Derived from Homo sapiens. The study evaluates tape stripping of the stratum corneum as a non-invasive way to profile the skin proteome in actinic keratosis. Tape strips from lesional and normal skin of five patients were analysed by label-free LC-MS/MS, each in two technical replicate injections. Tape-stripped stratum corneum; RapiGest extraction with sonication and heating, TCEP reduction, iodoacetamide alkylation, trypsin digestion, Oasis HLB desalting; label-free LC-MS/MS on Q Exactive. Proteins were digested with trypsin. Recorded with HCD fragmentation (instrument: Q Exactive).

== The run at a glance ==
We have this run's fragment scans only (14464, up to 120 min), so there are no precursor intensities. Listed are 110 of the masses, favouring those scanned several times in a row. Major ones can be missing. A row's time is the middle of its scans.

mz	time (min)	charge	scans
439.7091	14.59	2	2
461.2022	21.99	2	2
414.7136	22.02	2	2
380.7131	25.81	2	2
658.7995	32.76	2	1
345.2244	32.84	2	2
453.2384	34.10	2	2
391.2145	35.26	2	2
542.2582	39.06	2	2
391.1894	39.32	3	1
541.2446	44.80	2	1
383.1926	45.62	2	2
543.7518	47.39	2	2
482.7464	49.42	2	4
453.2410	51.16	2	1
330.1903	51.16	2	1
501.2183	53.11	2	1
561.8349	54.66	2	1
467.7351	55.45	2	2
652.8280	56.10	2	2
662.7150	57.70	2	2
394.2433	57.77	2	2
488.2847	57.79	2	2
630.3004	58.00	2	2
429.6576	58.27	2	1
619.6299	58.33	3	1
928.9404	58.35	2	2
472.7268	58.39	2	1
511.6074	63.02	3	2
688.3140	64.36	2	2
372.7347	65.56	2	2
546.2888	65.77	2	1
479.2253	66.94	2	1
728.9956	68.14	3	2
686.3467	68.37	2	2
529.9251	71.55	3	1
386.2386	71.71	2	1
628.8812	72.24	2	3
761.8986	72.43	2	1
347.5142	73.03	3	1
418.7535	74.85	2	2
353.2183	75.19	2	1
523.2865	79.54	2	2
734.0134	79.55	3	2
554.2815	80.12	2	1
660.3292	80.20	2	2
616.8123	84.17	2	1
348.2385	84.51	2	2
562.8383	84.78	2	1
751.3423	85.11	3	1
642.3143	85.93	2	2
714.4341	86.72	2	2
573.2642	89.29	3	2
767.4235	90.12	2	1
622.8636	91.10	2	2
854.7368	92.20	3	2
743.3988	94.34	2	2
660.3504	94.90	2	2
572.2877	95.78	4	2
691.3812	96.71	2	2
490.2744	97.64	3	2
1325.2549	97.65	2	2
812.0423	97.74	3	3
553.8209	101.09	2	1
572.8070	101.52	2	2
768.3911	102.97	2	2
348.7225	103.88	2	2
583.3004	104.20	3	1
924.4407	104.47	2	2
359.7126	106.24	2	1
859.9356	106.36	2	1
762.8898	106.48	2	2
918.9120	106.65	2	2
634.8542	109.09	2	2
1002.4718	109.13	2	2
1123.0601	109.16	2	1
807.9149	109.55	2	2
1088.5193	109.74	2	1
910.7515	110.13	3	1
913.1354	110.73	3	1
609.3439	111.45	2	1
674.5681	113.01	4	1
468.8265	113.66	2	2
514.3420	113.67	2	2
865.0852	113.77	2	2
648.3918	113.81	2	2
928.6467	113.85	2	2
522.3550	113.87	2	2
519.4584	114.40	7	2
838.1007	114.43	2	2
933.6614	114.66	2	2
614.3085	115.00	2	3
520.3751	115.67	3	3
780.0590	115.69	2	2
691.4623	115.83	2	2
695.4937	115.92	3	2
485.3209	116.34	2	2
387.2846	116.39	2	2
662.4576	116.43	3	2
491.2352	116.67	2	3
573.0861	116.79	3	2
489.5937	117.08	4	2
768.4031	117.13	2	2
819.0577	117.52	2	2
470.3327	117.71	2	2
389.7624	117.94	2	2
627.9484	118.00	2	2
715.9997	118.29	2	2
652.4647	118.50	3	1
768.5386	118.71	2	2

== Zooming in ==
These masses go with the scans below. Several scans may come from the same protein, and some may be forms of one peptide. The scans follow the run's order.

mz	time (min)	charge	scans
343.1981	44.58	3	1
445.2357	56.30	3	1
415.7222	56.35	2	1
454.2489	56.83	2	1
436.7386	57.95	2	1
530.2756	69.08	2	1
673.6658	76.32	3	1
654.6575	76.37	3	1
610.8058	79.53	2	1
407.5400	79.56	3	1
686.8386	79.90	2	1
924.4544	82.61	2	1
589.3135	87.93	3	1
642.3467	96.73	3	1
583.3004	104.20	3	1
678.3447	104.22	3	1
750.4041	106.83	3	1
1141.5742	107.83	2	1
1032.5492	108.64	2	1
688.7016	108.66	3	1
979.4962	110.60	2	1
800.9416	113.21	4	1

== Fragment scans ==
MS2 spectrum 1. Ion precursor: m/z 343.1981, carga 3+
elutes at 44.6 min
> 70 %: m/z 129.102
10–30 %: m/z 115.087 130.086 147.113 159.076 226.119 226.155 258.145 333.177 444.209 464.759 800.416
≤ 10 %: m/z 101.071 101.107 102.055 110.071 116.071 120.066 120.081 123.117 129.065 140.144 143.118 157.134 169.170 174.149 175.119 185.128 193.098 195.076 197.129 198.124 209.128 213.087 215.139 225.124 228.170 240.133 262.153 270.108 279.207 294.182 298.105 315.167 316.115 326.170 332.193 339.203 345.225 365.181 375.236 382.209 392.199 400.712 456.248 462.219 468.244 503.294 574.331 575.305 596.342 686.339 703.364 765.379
Likeliest peptide: VKPQLEE(+57.02)K
Conf.: good, 90%
Peaks accounted for:
129.102: y1-H2O
147.113: y1
444.209: y3-H2O
800.416: y6
333.177: y2
130.086: y1-NH3
464.759: y7^2
686.339: y5-NH3
315.167: y2-H2O
575.305: y4
462.219: y3
102.055: immonium E
339.203: b6-H2O^2
400.712: y6^2
101.071: immonium Q
703.364: y5
468.244: internal-PQLE
101.107: immonium K
456.248: y7-NH3^2
392.199: y6-NH3^2
228.170: b2

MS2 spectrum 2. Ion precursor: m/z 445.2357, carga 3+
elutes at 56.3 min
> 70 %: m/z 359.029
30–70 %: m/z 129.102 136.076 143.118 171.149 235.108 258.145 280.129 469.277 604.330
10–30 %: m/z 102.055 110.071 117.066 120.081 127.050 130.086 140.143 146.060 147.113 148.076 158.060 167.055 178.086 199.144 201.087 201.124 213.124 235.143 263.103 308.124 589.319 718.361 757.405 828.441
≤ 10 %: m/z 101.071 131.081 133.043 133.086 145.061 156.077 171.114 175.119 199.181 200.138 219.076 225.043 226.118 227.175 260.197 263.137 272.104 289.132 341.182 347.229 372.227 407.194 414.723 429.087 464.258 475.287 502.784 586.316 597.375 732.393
Likeliest peptide: (+57.02)-SYVVAC(+57.02)KPPQK
Conf.: fair, 80%
Peaks accounted for:
129.102: y1-H2O
258.145: y2-NH3
469.277: y4
280.129: a2
136.076: immonium Y
147.113: y1
117.066: a1
828.441: y7
130.086: y1-NH3
308.124: b2
235.143: y4^2
757.405: y6
145.061: b1
464.258: y8^2
133.043: immonium C(cam)
414.723: y7^2
372.227: y3
597.375: y5
407.194: b3
101.071: immonium Q

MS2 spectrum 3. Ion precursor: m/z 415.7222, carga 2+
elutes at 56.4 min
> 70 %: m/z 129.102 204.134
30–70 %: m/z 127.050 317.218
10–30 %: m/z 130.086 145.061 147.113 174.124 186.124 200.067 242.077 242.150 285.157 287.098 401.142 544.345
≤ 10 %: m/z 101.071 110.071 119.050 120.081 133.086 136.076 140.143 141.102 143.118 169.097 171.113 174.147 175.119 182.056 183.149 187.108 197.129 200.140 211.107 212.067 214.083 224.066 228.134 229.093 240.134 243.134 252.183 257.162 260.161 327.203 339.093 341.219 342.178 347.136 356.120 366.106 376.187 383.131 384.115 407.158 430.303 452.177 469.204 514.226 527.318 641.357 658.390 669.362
Likeliest peptide: (+57.02)-DNNLLGK
Conf.: good, 85%
Peaks accounted for:
204.134: y2
129.102: y1-H2O
317.218: y3
147.113: y1
145.061: a1
186.124: y2-H2O
401.142: b3
544.345: y5
130.086: y1-NH3
287.098: b2
430.303: y4
384.115: b3-NH3
187.108: y2-NH3
514.226: b4
658.390: y6
342.178: internal-NNL
341.219: internal-NLL
383.131: b3-H2O
527.318: y5-NH3
641.357: y6-NH3

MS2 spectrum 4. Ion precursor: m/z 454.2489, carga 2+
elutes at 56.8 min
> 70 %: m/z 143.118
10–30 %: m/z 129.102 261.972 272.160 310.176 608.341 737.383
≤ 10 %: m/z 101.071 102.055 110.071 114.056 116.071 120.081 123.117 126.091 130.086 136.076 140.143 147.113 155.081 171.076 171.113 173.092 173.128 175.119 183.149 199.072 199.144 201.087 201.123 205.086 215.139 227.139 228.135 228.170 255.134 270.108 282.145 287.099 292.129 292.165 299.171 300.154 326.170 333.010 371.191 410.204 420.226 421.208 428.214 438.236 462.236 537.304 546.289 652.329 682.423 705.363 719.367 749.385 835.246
Likeliest peptide: (+57.02)-LEAVQYK
Conf.: good, 85%
Peaks accounted for:
143.118: a1
608.341: y5
129.102: y1-H2O
272.160: a2
310.176: y2
737.383: y6
147.113: y1
299.171: internal-AVQ
300.154: b2
421.208: y3-NH3
130.086: y1-NH3
537.304: y4
101.071: immonium Q
438.236: y3
136.076: immonium Y
420.226: y3-H2O
228.135: internal-VQ
201.087: internal-EA
171.113: b1
102.055: immonium E
719.367: y6-H2O
371.191: b3
428.214: internal-EAVQ
282.145: b2-H2O
292.129: internal-QY
292.165: y2-H2O
173.092: internal-EA-CO
462.236: internal-AVQY

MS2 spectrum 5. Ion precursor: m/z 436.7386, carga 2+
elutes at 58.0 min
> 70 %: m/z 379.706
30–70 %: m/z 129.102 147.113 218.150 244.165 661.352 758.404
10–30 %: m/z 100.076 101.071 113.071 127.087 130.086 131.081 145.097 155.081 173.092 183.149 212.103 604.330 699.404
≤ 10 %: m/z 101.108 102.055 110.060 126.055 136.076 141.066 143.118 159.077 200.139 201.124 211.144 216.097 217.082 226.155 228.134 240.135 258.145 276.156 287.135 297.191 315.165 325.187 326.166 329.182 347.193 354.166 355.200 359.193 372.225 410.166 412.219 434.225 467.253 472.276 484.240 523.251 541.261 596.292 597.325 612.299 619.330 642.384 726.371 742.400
Likeliest peptide: PKEELEK
Conf.: fair, 65%
Peaks accounted for:
379.706: y6-NH3^2
129.102: y1-H2O
147.113: y1
130.086: y1-NH3
226.155: b2
102.055: immonium E
258.145: y2-H2O
484.240: b4
597.325: b5
276.156: y2
101.108: immonium K
726.371: b6
355.200: b3
315.165: y5-H2O^2

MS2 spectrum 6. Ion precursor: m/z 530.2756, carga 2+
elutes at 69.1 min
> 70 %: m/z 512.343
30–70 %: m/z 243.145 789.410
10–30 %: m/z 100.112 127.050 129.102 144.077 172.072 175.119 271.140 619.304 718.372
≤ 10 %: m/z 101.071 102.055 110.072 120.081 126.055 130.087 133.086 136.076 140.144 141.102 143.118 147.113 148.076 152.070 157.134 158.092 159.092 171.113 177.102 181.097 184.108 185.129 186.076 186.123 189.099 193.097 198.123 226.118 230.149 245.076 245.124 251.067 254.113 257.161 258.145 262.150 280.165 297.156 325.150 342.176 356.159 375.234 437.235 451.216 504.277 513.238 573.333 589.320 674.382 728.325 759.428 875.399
Likeliest peptide: (+57.02)-NVAVDELSR
Conf.: good, 85%
Peaks accounted for:
243.145: a2
789.410: y7
144.077: a1
172.072: b1
271.140: b2
619.304: y5
175.119: y1
718.372: y6
504.277: y4
254.113: b2-NH3
325.150: b3-NH3
342.176: b3
102.055: immonium E
375.234: y3
158.092: y1-NH3
245.124: y2-NH3
262.150: y2

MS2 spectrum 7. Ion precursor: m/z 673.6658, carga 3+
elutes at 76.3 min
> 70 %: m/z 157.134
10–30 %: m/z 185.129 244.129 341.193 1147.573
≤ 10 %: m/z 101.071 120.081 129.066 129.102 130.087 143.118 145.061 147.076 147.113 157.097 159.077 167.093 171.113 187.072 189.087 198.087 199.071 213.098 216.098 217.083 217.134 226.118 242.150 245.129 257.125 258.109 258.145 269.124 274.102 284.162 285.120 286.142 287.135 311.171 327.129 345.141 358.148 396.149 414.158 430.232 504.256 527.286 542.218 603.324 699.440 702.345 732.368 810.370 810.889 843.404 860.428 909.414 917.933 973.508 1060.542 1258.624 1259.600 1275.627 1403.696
Likeliest peptide: AIGSASEGAQSSLQEVYH(+57.02)K
Conf.: good, 90%
Peaks accounted for:
157.134: a2
185.129: b2
1147.573: y9
341.193: y2
504.256: y3
198.087: internal-QS-H2O
917.933: y17^2
101.071: immonium Q
242.150: b3
1060.542: y8
258.145: internal-IGS
860.428: y6
732.368: y5
147.113: y1
129.102: y1-H2O
973.508: y7
145.061: internal-GS
1275.627: y10
274.102: internal-SEG
159.077: internal-SA
1403.696: y12
258.109: internal-QE
257.125: internal-GAQ
216.098: internal-QS
702.345: y12^2
287.135: internal-AQS
603.324: y4
187.072: internal-EG
843.404: y6-NH3
217.083: internal-SE
358.148: internal-YH(+57.02)
130.087: y1-NH3
909.414: y17-NH3^2
311.171: b4-H2O
171.113: internal-IG
269.124: internal-AQS-H2O
129.066: internal-GA
143.118: internal-IG-CO
345.141: internal-ASEG
199.071: internal-SE-H2O
189.087: internal-SE-CO

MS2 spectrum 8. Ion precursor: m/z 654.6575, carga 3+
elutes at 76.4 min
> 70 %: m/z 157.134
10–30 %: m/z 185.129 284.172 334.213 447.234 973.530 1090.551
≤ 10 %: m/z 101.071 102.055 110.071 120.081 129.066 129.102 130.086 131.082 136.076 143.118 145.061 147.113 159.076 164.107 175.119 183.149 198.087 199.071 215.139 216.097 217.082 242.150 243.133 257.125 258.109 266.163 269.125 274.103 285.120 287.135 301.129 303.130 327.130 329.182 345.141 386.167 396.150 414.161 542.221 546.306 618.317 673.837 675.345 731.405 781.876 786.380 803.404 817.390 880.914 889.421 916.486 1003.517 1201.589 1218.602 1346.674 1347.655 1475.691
Compared with scan 7, this peptide measures about 57.02 Da lighter. The peaks in common include that scan's b2, b3 and y1. Moved by the same mass: that scan's y2 to 284.172, y3 to 447.234, y4 to 546.306, y5 to 675.345, y6 to 803.404.
Likeliest peptide: AIGSASEGAQSSLQEVYHK
Conf.: firm, 99%
Peaks accounted for:
157.134: a2
185.129: b2
1090.551: y9
284.172: y2
447.234: y3
889.421: y17^2
198.087: internal-QS-H2O
110.071: immonium H
242.150: b3
1003.517: y8
147.113: y1
101.071: immonium Q
129.102: y1-H2O
1346.674: y12
803.404: y6
1218.602: y10
675.345: y5
274.103: internal-SEG
266.163: y2-H2O
301.129: internal-YH
546.306: y4
159.076: internal-SA
916.486: y7
145.061: internal-GS
217.082: internal-SE
285.120: internal-QSS-H2O
781.876: y14^2
1201.589: y10-NH3
216.097: internal-QS
817.390: y15^2
136.076: immonium Y
673.837: y12^2
880.914: y17-NH3^2
287.135: internal-AQS
258.109: internal-QE
199.071: internal-SE-H2O
303.130: internal-QSS
129.066: internal-GA
386.167: internal-EGAQ
130.086: y1-NH3
345.141: internal-ASEG
257.125: internal-GAQ
102.055: immonium E
786.380: y6-NH3
329.182: b4
269.125: internal-AQS-H2O
131.082: internal-SA-CO

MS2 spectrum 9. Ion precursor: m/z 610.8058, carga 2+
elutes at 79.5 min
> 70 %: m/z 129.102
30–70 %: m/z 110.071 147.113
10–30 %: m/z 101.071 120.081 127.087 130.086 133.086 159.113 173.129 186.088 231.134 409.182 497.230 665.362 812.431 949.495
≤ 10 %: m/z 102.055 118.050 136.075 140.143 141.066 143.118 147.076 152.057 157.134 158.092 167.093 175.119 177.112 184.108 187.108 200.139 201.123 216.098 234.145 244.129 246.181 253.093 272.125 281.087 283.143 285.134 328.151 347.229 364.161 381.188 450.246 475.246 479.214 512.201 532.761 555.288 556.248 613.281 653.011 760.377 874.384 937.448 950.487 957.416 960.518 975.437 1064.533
Likeliest peptide: (+57.02)-VDHFGFNTVK
Conf.: good, 85%
Peaks accounted for:
129.102: a1
110.071: immonium H
147.113: y1
130.086: y1-NH3
120.081: immonium F
409.182: b3
173.129: internal-TV-CO
812.431: y7
665.362: y6
949.495: y8
1064.533: y9
253.093: internal-DH
272.125: b2
246.181: y2
244.129: a2
475.246: y8^2
201.123: internal-TV
874.384: b7
957.416: b8-H2O
532.761: y9^2
216.098: internal-NT
556.248: b4
347.229: y3
285.134: internal-HF
975.437: b8
381.188: a3
613.281: b5
479.214: b8-H2O^2

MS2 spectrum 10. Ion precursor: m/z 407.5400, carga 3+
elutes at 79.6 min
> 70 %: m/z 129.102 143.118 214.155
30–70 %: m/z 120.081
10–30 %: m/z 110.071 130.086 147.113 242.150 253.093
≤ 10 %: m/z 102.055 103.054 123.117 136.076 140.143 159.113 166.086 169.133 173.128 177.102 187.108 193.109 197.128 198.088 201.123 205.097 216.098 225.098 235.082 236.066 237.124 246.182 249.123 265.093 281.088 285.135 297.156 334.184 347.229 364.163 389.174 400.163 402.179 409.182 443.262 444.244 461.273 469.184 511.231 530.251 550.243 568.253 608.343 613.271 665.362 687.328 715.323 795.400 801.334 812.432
Likeliest peptide: (+57.02)-VDHFGFNTVK
Conf.: tentative, 50%
Could also be: VDH(+57.02)FGFNTVK (speculative, 25%)
Too few site-determining ions to place the modification firmly.
Peaks accounted for (top candidate):
129.102: a1
120.081: immonium F
253.093: internal-DH
147.113: y1
110.071: immonium H
130.086: y1-NH3
665.362: y6
225.098: internal-DH-CO
812.432: y7
246.182: y2
461.273: y4
347.229: y3
409.182: b3
173.128: internal-TV-CO
400.163: internal-DHF
216.098: internal-NT
444.244: y4-NH3
198.088: internal-NT-H2O
608.343: y5
201.123: internal-TV
285.135: internal-HF
205.097: b3^2
613.271: b5
443.262: y4-H2O
795.400: y7-NH3

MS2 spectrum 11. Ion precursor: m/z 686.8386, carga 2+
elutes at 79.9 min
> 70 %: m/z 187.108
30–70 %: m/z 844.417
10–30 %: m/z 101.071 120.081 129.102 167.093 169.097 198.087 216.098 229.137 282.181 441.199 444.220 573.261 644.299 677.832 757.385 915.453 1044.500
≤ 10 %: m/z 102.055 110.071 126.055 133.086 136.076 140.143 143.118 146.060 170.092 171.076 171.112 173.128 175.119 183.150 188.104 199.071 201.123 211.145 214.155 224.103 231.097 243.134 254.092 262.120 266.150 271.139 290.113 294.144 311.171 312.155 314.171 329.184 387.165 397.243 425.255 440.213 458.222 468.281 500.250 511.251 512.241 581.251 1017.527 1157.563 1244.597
Likeliest peptide: QSLEASLAETE(-18.01)GR
Conf.: tentative, 50%
Could also be: QSLEASLAET(-18.01)EGR (tentative, 40%)
Too few site-determining ions to place the modification firmly.
Peaks accounted for (top candidate):
844.417: y8
644.299: y6
915.453: y9
677.832: prec-H2O^2
1044.500: y10
757.385: y7
444.220: y4
441.199: b4-NH3
573.261: y5
216.098: b2
198.087: b2-H2O
101.071: a1
329.184: b3
243.134: internal-LE
440.213: b4-H2O
311.171: b3-H2O
201.123: internal-SL
312.155: b3-NH3
231.097: internal-ET
102.055: immonium E
188.104: a2
314.171: internal-LEA
173.128: internal-SL-CO
175.119: y1
458.222: b4
199.071: b2-NH3
511.251: b5-H2O
512.241: b5-NH3

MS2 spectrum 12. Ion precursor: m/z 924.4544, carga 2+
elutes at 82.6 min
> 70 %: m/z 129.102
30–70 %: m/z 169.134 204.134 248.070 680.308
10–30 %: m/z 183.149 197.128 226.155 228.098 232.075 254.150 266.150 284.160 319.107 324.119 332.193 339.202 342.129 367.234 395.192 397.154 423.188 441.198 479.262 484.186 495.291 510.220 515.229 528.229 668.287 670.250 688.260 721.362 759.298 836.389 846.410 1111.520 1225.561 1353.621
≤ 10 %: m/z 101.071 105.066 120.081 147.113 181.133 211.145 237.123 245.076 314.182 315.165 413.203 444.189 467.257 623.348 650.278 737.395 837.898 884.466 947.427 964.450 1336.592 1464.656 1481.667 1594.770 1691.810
Likeliest peptide: (+57.02)-VPLQQNFQDNQFQGK
Conf.: good, 85%
Peaks accounted for:
129.102: a1
204.134: y2
254.150: b2
332.193: y3
339.202: internal-PLQ
479.262: y4
226.155: a2
846.410: y14^2
1225.561: y10
721.362: y6
367.234: b3
183.149: internal-PL-CO
836.389: y7
1111.520: y9
1353.621: y11
495.291: b4
964.450: y8
1336.592: y11-NH3
211.145: internal-PL
101.071: immonium Q
1594.770: y13
120.081: immonium F
315.165: y3-NH3
1691.810: y14
837.898: y14-NH3^2
314.182: y3-H2O
1481.667: y12
623.348: b5
1464.656: y12-NH3
947.427: y8-NH3
737.395: b6
147.113: y1
884.466: b7

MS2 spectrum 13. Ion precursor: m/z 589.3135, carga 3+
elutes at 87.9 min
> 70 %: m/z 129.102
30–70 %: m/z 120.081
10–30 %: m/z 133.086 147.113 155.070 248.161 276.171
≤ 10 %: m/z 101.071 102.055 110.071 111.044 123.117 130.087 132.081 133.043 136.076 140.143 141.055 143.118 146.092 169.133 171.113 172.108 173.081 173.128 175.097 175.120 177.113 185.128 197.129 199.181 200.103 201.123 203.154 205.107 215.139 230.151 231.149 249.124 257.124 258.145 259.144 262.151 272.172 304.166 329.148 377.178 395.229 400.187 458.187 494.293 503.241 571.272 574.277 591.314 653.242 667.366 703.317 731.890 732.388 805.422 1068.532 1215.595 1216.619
Likeliest peptide: (+57.02)-VFEGNRPTNSIVFTK
Conf.: good, 85%
Peaks accounted for:
129.102: a1
120.081: immonium F
276.171: a2
248.161: y2
147.113: y1
395.229: y3
805.422: y14^2
130.087: y1-NH3
102.055: immonium E
732.388: y13^2 M+1
230.151: y2-H2O
173.128: internal-SI-CO
731.890: y13^2
201.123: internal-SI
304.166: b2
667.366: y12^2
494.293: y4
249.124: internal-FT
571.272: b10-H2O^2

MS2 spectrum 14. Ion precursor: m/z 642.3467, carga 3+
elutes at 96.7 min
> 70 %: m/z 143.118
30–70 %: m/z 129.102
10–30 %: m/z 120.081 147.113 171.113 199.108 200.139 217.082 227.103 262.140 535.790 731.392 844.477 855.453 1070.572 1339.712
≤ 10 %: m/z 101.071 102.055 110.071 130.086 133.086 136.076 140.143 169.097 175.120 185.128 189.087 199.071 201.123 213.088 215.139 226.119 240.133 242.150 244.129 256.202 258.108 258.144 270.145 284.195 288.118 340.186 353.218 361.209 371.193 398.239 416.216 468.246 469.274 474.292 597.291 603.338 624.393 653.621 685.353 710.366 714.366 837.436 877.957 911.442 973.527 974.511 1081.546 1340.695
Likeliest peptide: GLSEAKPATPEIQEIVDK
Conf.: firm, 99%
Peaks accounted for:
143.118: a2
129.102: y1-H2O
227.103: internal-PE
171.113: b2
200.139: internal-AK
147.113: y1
535.790: y9^2
1070.572: y9
844.477: y7
731.392: y6
262.140: y2
199.108: internal-TP
855.453: b9
217.082: internal-SE
1339.712: y12
270.145: internal-PAT
361.209: y3
130.086: y1-NH3
603.338: y5
714.366: y6-NH3
288.118: internal-SEA
258.144: b3
973.527: y8
169.097: internal-PA
371.193: internal-EIQ
242.150: internal-IQ
340.186: internal-PEI
240.133: b3-H2O
398.239: internal-KPAT
258.108: internal-QE
1081.546: b11
101.071: immonium Q
189.087: internal-SE-CO
199.071: internal-SE-H2O
102.055: immonium E
474.292: y4
201.123: internal-LS
416.216: internal-SEAK
468.246: b10-NH3^2
877.957: y16^2
244.129: y2-H2O
597.291: internal-PEIQE

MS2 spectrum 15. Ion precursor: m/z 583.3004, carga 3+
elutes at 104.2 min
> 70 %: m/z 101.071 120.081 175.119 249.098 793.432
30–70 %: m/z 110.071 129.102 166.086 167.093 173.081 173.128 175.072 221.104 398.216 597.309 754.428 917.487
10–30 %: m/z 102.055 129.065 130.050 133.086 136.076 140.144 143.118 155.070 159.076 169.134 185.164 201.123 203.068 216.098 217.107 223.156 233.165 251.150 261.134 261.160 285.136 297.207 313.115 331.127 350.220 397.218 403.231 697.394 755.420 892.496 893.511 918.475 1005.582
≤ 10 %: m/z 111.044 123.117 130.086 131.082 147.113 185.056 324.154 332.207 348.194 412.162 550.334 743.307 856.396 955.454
Likeliest peptide: DSQQFHLVPVH(+57.02)LDR
Conf.: good, 90%
Peaks accounted for:
120.081: immonium F
793.432: y6
175.119: y1
101.071: immonium Q
110.071: immonium H
175.072: a2
597.309: y4
398.216: internal-FHL
403.231: y3
892.496: y7
397.218: y6^2
313.115: b3-H2O
1005.582: y8
331.127: b3
350.220: internal-HLV
203.068: b2
185.056: b2-H2O
856.396: b7
955.454: b8
743.307: b6

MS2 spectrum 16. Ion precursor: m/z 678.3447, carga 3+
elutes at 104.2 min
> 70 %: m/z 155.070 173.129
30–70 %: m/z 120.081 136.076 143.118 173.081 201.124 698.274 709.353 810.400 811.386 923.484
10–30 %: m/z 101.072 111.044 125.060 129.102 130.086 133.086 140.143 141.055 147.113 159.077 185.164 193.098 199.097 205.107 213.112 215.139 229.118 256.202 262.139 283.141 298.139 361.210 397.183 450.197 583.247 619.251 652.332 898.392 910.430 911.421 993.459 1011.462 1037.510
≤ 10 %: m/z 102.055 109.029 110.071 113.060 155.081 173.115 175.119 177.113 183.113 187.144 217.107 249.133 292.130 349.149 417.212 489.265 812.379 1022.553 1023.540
Likeliest peptide: SLPGQNE(+57.02)DLVLTGYQVDK
Conf.: tentative, 45%
Could also be: SLPGQNED(+57.02)LVLTGYQVDK (speculative, 20%); (+57.02)-SLPGQNEDLVLTGYQVDK (speculative, 5%)
Too few site-determining ions to place the modification firmly.
Peaks accounted for (top candidate):
173.129: a2
810.400: y7
709.353: y6
201.124: b2
923.484: y8
698.274: internal-PGQNE(+57.02)D
136.076: immonium Y
129.102: y1-H2O
283.141: internal-PGQ
147.113: y1
361.210: y3
101.072: immonium Q
262.139: y2
130.086: y1-NH3
993.459: b9-H2O
898.392: b8
397.183: internal-PGQN
652.332: y5
583.247: internal-PGQNE(+57.02)
450.197: internal-TGYQ
183.113: b2-H2O
1022.553: y9
489.265: y4
349.149: internal-GYQ

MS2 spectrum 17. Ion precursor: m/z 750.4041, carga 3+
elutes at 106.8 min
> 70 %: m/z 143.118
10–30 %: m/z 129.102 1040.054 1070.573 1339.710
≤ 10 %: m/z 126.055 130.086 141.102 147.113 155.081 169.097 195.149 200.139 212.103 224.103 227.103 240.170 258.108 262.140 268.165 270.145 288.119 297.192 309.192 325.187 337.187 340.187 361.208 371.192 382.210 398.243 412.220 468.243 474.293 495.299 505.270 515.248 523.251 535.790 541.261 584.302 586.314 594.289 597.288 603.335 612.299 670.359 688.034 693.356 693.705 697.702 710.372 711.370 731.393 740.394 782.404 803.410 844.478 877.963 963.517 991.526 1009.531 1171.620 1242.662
Compared with scan 14, the neutral mass is about 324.17 Da heavier. Shared peaks include that scan's y4, y5, y6, y7, y9, y9^2, y12 and y16^2.
Likeliest peptide: (+57.02)-IPGGLSEAKPATPEIQEIVDK
Conf.: good, 90%
Peaks accounted for:
143.118: a1
129.102: y1-H2O
1339.710: y12
1040.054: y20^2
1070.573: y9
262.140: y2
535.790: y9^2
325.187: b3
693.705: y20^3
297.192: a3
270.145: internal-PAT
991.526: y19^2
169.097: internal-PA
361.208: y3
212.103: internal-PGG
147.113: y1
200.139: internal-AK
227.103: internal-PE
474.293: y4
670.359: y12^2
155.081: internal-PG
240.170: a2
844.478: y7
782.404: b8
1171.620: y10
541.261: internal-PGGLSE
877.963: y16^2
711.370: b7
731.393: y6
141.102: internal-PA-CO
268.165: b2
130.086: y1-NH3
412.220: internal-PGGLS
597.288: internal-PEIQE
603.335: y5
371.192: internal-EIQ
340.187: internal-PEI
382.210: b4
710.372: internal-PEIQEI
398.243: internal-KPAT
288.119: internal-SEA
1242.662: y11
586.314: y10^2
693.356: b7-H2O
468.243: internal-PEIQ
258.108: internal-QE

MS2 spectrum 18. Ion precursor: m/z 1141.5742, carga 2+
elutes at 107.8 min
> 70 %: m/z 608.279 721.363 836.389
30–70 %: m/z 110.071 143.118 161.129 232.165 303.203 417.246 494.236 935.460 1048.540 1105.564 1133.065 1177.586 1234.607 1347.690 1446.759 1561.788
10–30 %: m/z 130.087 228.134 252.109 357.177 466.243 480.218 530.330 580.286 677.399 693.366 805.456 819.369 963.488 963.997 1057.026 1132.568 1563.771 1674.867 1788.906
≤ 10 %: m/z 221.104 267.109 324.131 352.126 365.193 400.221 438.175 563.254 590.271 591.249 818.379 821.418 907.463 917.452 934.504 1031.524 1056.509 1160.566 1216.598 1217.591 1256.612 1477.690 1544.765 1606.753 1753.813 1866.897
Likeliest peptide: (+57.02)-LGEHNIEVLEGNEQFINAAK
Conf.: tentative, 40%
Peaks accounted for:
608.279: b5
721.363: b6
494.236: b4
1561.788: y14
110.071: immonium H
143.118: a1
1133.065: prec-NH3^2
1788.906: y16
466.243: a4
1674.867: y15
963.997: y17^2 M+1
580.286: a5
228.134: b2
693.366: a6
963.488: y17^2
1132.568: prec-H2O^2
357.177: b3
130.087: y1-NH3
591.249: b5-NH3
324.131: internal-GEH
365.193: internal-HNI
1544.765: y14-NH3
438.175: internal-GEHN
590.271: b5-H2O

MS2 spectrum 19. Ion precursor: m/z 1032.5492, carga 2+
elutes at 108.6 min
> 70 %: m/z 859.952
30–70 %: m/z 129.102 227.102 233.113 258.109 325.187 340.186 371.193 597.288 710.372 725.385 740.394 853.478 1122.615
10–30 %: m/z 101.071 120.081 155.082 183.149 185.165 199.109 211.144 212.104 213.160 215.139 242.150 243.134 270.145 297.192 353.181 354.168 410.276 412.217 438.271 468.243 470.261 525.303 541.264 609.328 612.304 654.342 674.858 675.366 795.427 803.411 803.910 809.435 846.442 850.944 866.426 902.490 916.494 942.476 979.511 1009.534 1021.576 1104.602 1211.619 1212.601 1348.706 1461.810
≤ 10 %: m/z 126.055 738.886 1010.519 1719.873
Likeliest peptide: IPGGLSEAKPATPEIQEIVD
Conf.: firm, 99%
Peaks accounted for:
859.952: b17^2
853.478: b9
371.193: internal-EIQ
1122.615: b12
325.187: b4
227.102: internal-PE
340.186: internal-PEI
258.109: internal-QE
725.385: b8
233.113: y2
597.288: internal-PEIQE
710.372: internal-PEIQEI
438.271: b5
297.192: a4
916.494: b18^2
270.145: internal-PAT
213.160: internal-IV
183.149: a2
242.150: internal-IQ
1348.706: b14
468.243: internal-PEIQ
850.944: b17-H2O^2
211.144: b2
942.476: y8
185.165: internal-IV-CO
795.427: b16^2
212.104: internal-PGG
410.276: a5
215.139: internal-EI-CO
1211.619: y11
1021.576: b11
609.328: internal-PATPEI
654.342: b7
243.134: internal-EI
155.082: internal-PG
674.858: b14^2
525.303: b6
199.109: internal-TP
412.217: internal-PGGLS
470.261: internal-QEIV
1104.602: b12-H2O
541.264: internal-PGGLSE
353.181: internal-EIQ-H2O
101.071: immonium Q

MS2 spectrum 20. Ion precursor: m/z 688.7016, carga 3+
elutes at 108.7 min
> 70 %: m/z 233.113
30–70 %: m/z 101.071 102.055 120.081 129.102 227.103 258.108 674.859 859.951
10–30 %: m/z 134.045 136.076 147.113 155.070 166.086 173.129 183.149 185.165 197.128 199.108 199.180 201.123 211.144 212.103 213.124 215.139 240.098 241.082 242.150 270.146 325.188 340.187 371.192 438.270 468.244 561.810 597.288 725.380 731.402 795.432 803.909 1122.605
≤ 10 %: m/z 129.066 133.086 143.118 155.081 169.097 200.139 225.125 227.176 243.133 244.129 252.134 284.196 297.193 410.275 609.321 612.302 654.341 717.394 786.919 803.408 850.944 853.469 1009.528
Same neutral mass as scan 19, in a different charge state and at about the same time. The peaks in common include scan 19's b7, b8, b9, b12, b14^2, b16^2, b17^2 and y2.
Likeliest peptide: IPGGLSEAKPATPEIQEIVD
Conf.: firm, 99%
Peaks accounted for:
233.113: y2
674.859: b14^2
859.951: b17^2
102.055: immonium E
101.071: immonium Q
731.402: b15^2
371.192: internal-EIQ
270.146: internal-PAT
795.432: b16^2
325.188: b4
340.187: internal-PEI
211.144: b2
597.288: internal-PEIQE
561.810: b12^2
134.045: y1
725.380: b8
183.149: a2
1122.605: b12
212.103: internal-PGG
438.270: b5
468.244: internal-PEIQ
850.944: b17-H2O^2
297.193: a4
654.341: b7
853.469: b9
252.134: internal-PAT-H2O
786.919: b16-NH3^2
410.275: a5
609.321: internal-PATPEI

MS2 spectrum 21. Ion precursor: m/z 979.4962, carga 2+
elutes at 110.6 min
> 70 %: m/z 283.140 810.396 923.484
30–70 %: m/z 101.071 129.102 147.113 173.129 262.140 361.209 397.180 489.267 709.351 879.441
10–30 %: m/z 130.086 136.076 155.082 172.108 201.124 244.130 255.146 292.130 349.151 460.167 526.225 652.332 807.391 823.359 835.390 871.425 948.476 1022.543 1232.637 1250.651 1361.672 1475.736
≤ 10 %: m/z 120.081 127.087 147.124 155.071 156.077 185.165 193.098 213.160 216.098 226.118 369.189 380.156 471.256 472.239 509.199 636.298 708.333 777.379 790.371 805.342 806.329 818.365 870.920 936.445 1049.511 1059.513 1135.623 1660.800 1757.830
Likeliest peptide: SLPGQNED(-18.01)LVLTGYQVDK
Conf.: fair, 70%
Could also be: SLPGQNE(-18.01)DLVLTGYQVDK (speculative, 20%)
Too few site-determining ions to place the modification firmly.
Peaks accounted for (top candidate):
923.484: y8
283.140: internal-PGQ
810.396: y7
879.441: y16^2
262.140: y2
173.129: a2
709.351: y6
147.113: y1
361.209: y3
101.071: immonium Q
489.267: y4
129.102: y1-H2O
397.180: internal-PGQN
136.076: immonium Y
1475.736: y13
155.082: internal-PG
526.225: internal-PGQNE
1022.543: y9
1232.637: y11
130.086: y1-NH3
201.124: b2
823.359: b8
652.332: y5
292.130: internal-YQ
349.151: internal-GYQ
871.425: y16-NH3^2 M+1
244.130: y2-H2O
1135.623: y10
870.920: y16-NH3^2
1660.800: y15
806.329: b8-NH3
185.165: internal-LV-CO
471.256: y4-H2O
472.239: y4-NH3
805.342: b8-H2O
708.333: b7-H2O
936.445: b9
127.087: internal-PG-CO
213.160: internal-LV

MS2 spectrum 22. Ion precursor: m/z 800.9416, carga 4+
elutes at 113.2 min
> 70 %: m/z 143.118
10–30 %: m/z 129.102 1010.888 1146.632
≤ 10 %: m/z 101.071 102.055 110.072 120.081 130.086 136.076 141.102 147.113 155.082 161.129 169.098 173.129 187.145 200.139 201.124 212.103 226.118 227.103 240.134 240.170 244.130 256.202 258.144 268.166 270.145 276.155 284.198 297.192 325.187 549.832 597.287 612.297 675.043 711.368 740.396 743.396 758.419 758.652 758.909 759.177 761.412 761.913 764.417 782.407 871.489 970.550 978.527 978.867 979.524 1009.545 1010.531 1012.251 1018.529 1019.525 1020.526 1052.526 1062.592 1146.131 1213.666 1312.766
Compared with scan 17, the neutral mass is about 951.55 Da heavier. Shared peaks include scan 17's b2, b3, b7, b8 and y1. Shifted by that mass, divided by the ion's charge: scan 17's y2 to 1213.666 (y10 here), y3 to 1312.766 (y11 here), y12^2 to 1146.131 (y20^2 here), y20^3 to 1010.888 (y28^3 here).
Likeliest peptide: (+57.02)-IPGGLSEAKPATPEIQEIVDKVKPQLEEK
Conf.: fair, 70%
Could also be: IPGGLSE(+57.02)AKPATPEIQEIVDKVKPQLEEK (speculative, 10%)
Too few site-determining ions to place the modification firmly.
Peaks accounted for (top candidate):
143.118: a1
129.102: y1-H2O
1010.888: y28^3
1146.632: y20^2 M+1
743.396: y6
1146.131: y20^2
758.419: y28^4
978.867: y27^3 M+1
212.103: internal-PGG
270.145: internal-PAT
325.187: b3
169.098: internal-PA
258.144: y2-H2O
782.407: b8
200.139: internal-AK
276.155: y2
147.113: y1
227.103: internal-PE
871.489: y7
297.192: a3
141.102: internal-PA-CO
970.550: y8
268.166: b2
226.118: internal-PQ
130.086: y1-NH3
101.071: immonium Q
1312.766: y11
240.170: a2
201.124: internal-LS
711.368: b7
549.832: y9^2
102.055: immonium E
155.082: internal-PG
173.129: internal-LS-CO
597.287: internal-PEIQE
764.417: y20^3
978.527: y27^3
1213.666: y10
244.130: internal-DK

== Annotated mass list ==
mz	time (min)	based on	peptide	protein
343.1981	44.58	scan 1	VKPQLEE(+57.02)K	CSTA
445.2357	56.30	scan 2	(+57.02)-SYVVAC(+57.02)KPPQK (uncertain)	RNASE7, if the peptide is right
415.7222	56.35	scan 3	(+57.02)-DNNLLGK	HSPA8 (or a close relative)
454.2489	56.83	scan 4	(+57.02)-LEAVQYK	CSTA
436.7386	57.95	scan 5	PKEELEK (uncertain)	-
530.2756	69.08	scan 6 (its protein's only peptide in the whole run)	(+57.02)-NVAVDELSR	NQO2 (rests on one peptide)
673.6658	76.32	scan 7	AIGSASEGAQSSLQEVYH(+57.02)K	PSMA5
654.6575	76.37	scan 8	AIGSASEGAQSSLQEVYHK	PSMA5
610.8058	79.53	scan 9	(+57.02)-VDHFGFNTVK	PRCP
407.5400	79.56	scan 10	(+57.02)-VDHFGFNTVK (only a guess)	PRCP, if the peptide is right
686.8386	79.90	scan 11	QSLEASLAETE(-18.01)GR (site uncertain)	KRT10 (or a close relative)
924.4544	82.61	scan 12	(+57.02)-VPLQQNFQDNQFQGK	LCN2
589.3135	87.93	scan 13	(+57.02)-VFEGNRPTNSIVFTK	GPI
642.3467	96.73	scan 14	GLSEAKPATPEIQEIVDK	CSTA
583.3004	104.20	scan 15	DSQQFHLVPVH(+57.02)LDR	RNASE7
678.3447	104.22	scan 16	SLPGQNE(+57.02)DLVLTGYQVDK (only a guess)	CSTA, if the peptide is right
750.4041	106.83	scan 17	(+57.02)-IPGGLSEAKPATPEIQEIVDK	CSTA
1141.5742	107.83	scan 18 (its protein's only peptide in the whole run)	(+57.02)-LGEHNIEVLEGNEQFINAAK (only a guess)	PRSS1 (or a close relative), if the peptide is right (rests on one peptide)
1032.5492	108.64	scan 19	IPGGLSEAKPATPEIQEIVD	CSTA
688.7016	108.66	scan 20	IPGGLSEAKPATPEIQEIVD	CSTA
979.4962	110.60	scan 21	SLPGQNED(-18.01)LVLTGYQVDK (site uncertain)	CSTA
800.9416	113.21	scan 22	(+57.02)-IPGGLSEAKPATPEIQEIVDKVKPQLEEK (uncertain)	CSTA, if the peptide is right

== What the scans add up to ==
- Scans 1, 4, 14, 17, 19, 20 and 21: 6 peptides of Cystatin-A (CSTA, P01040). These scans cover residues 2-30, 38-44 and 72-89 of its 98 residues. Scans 16 and 22 may belong here too.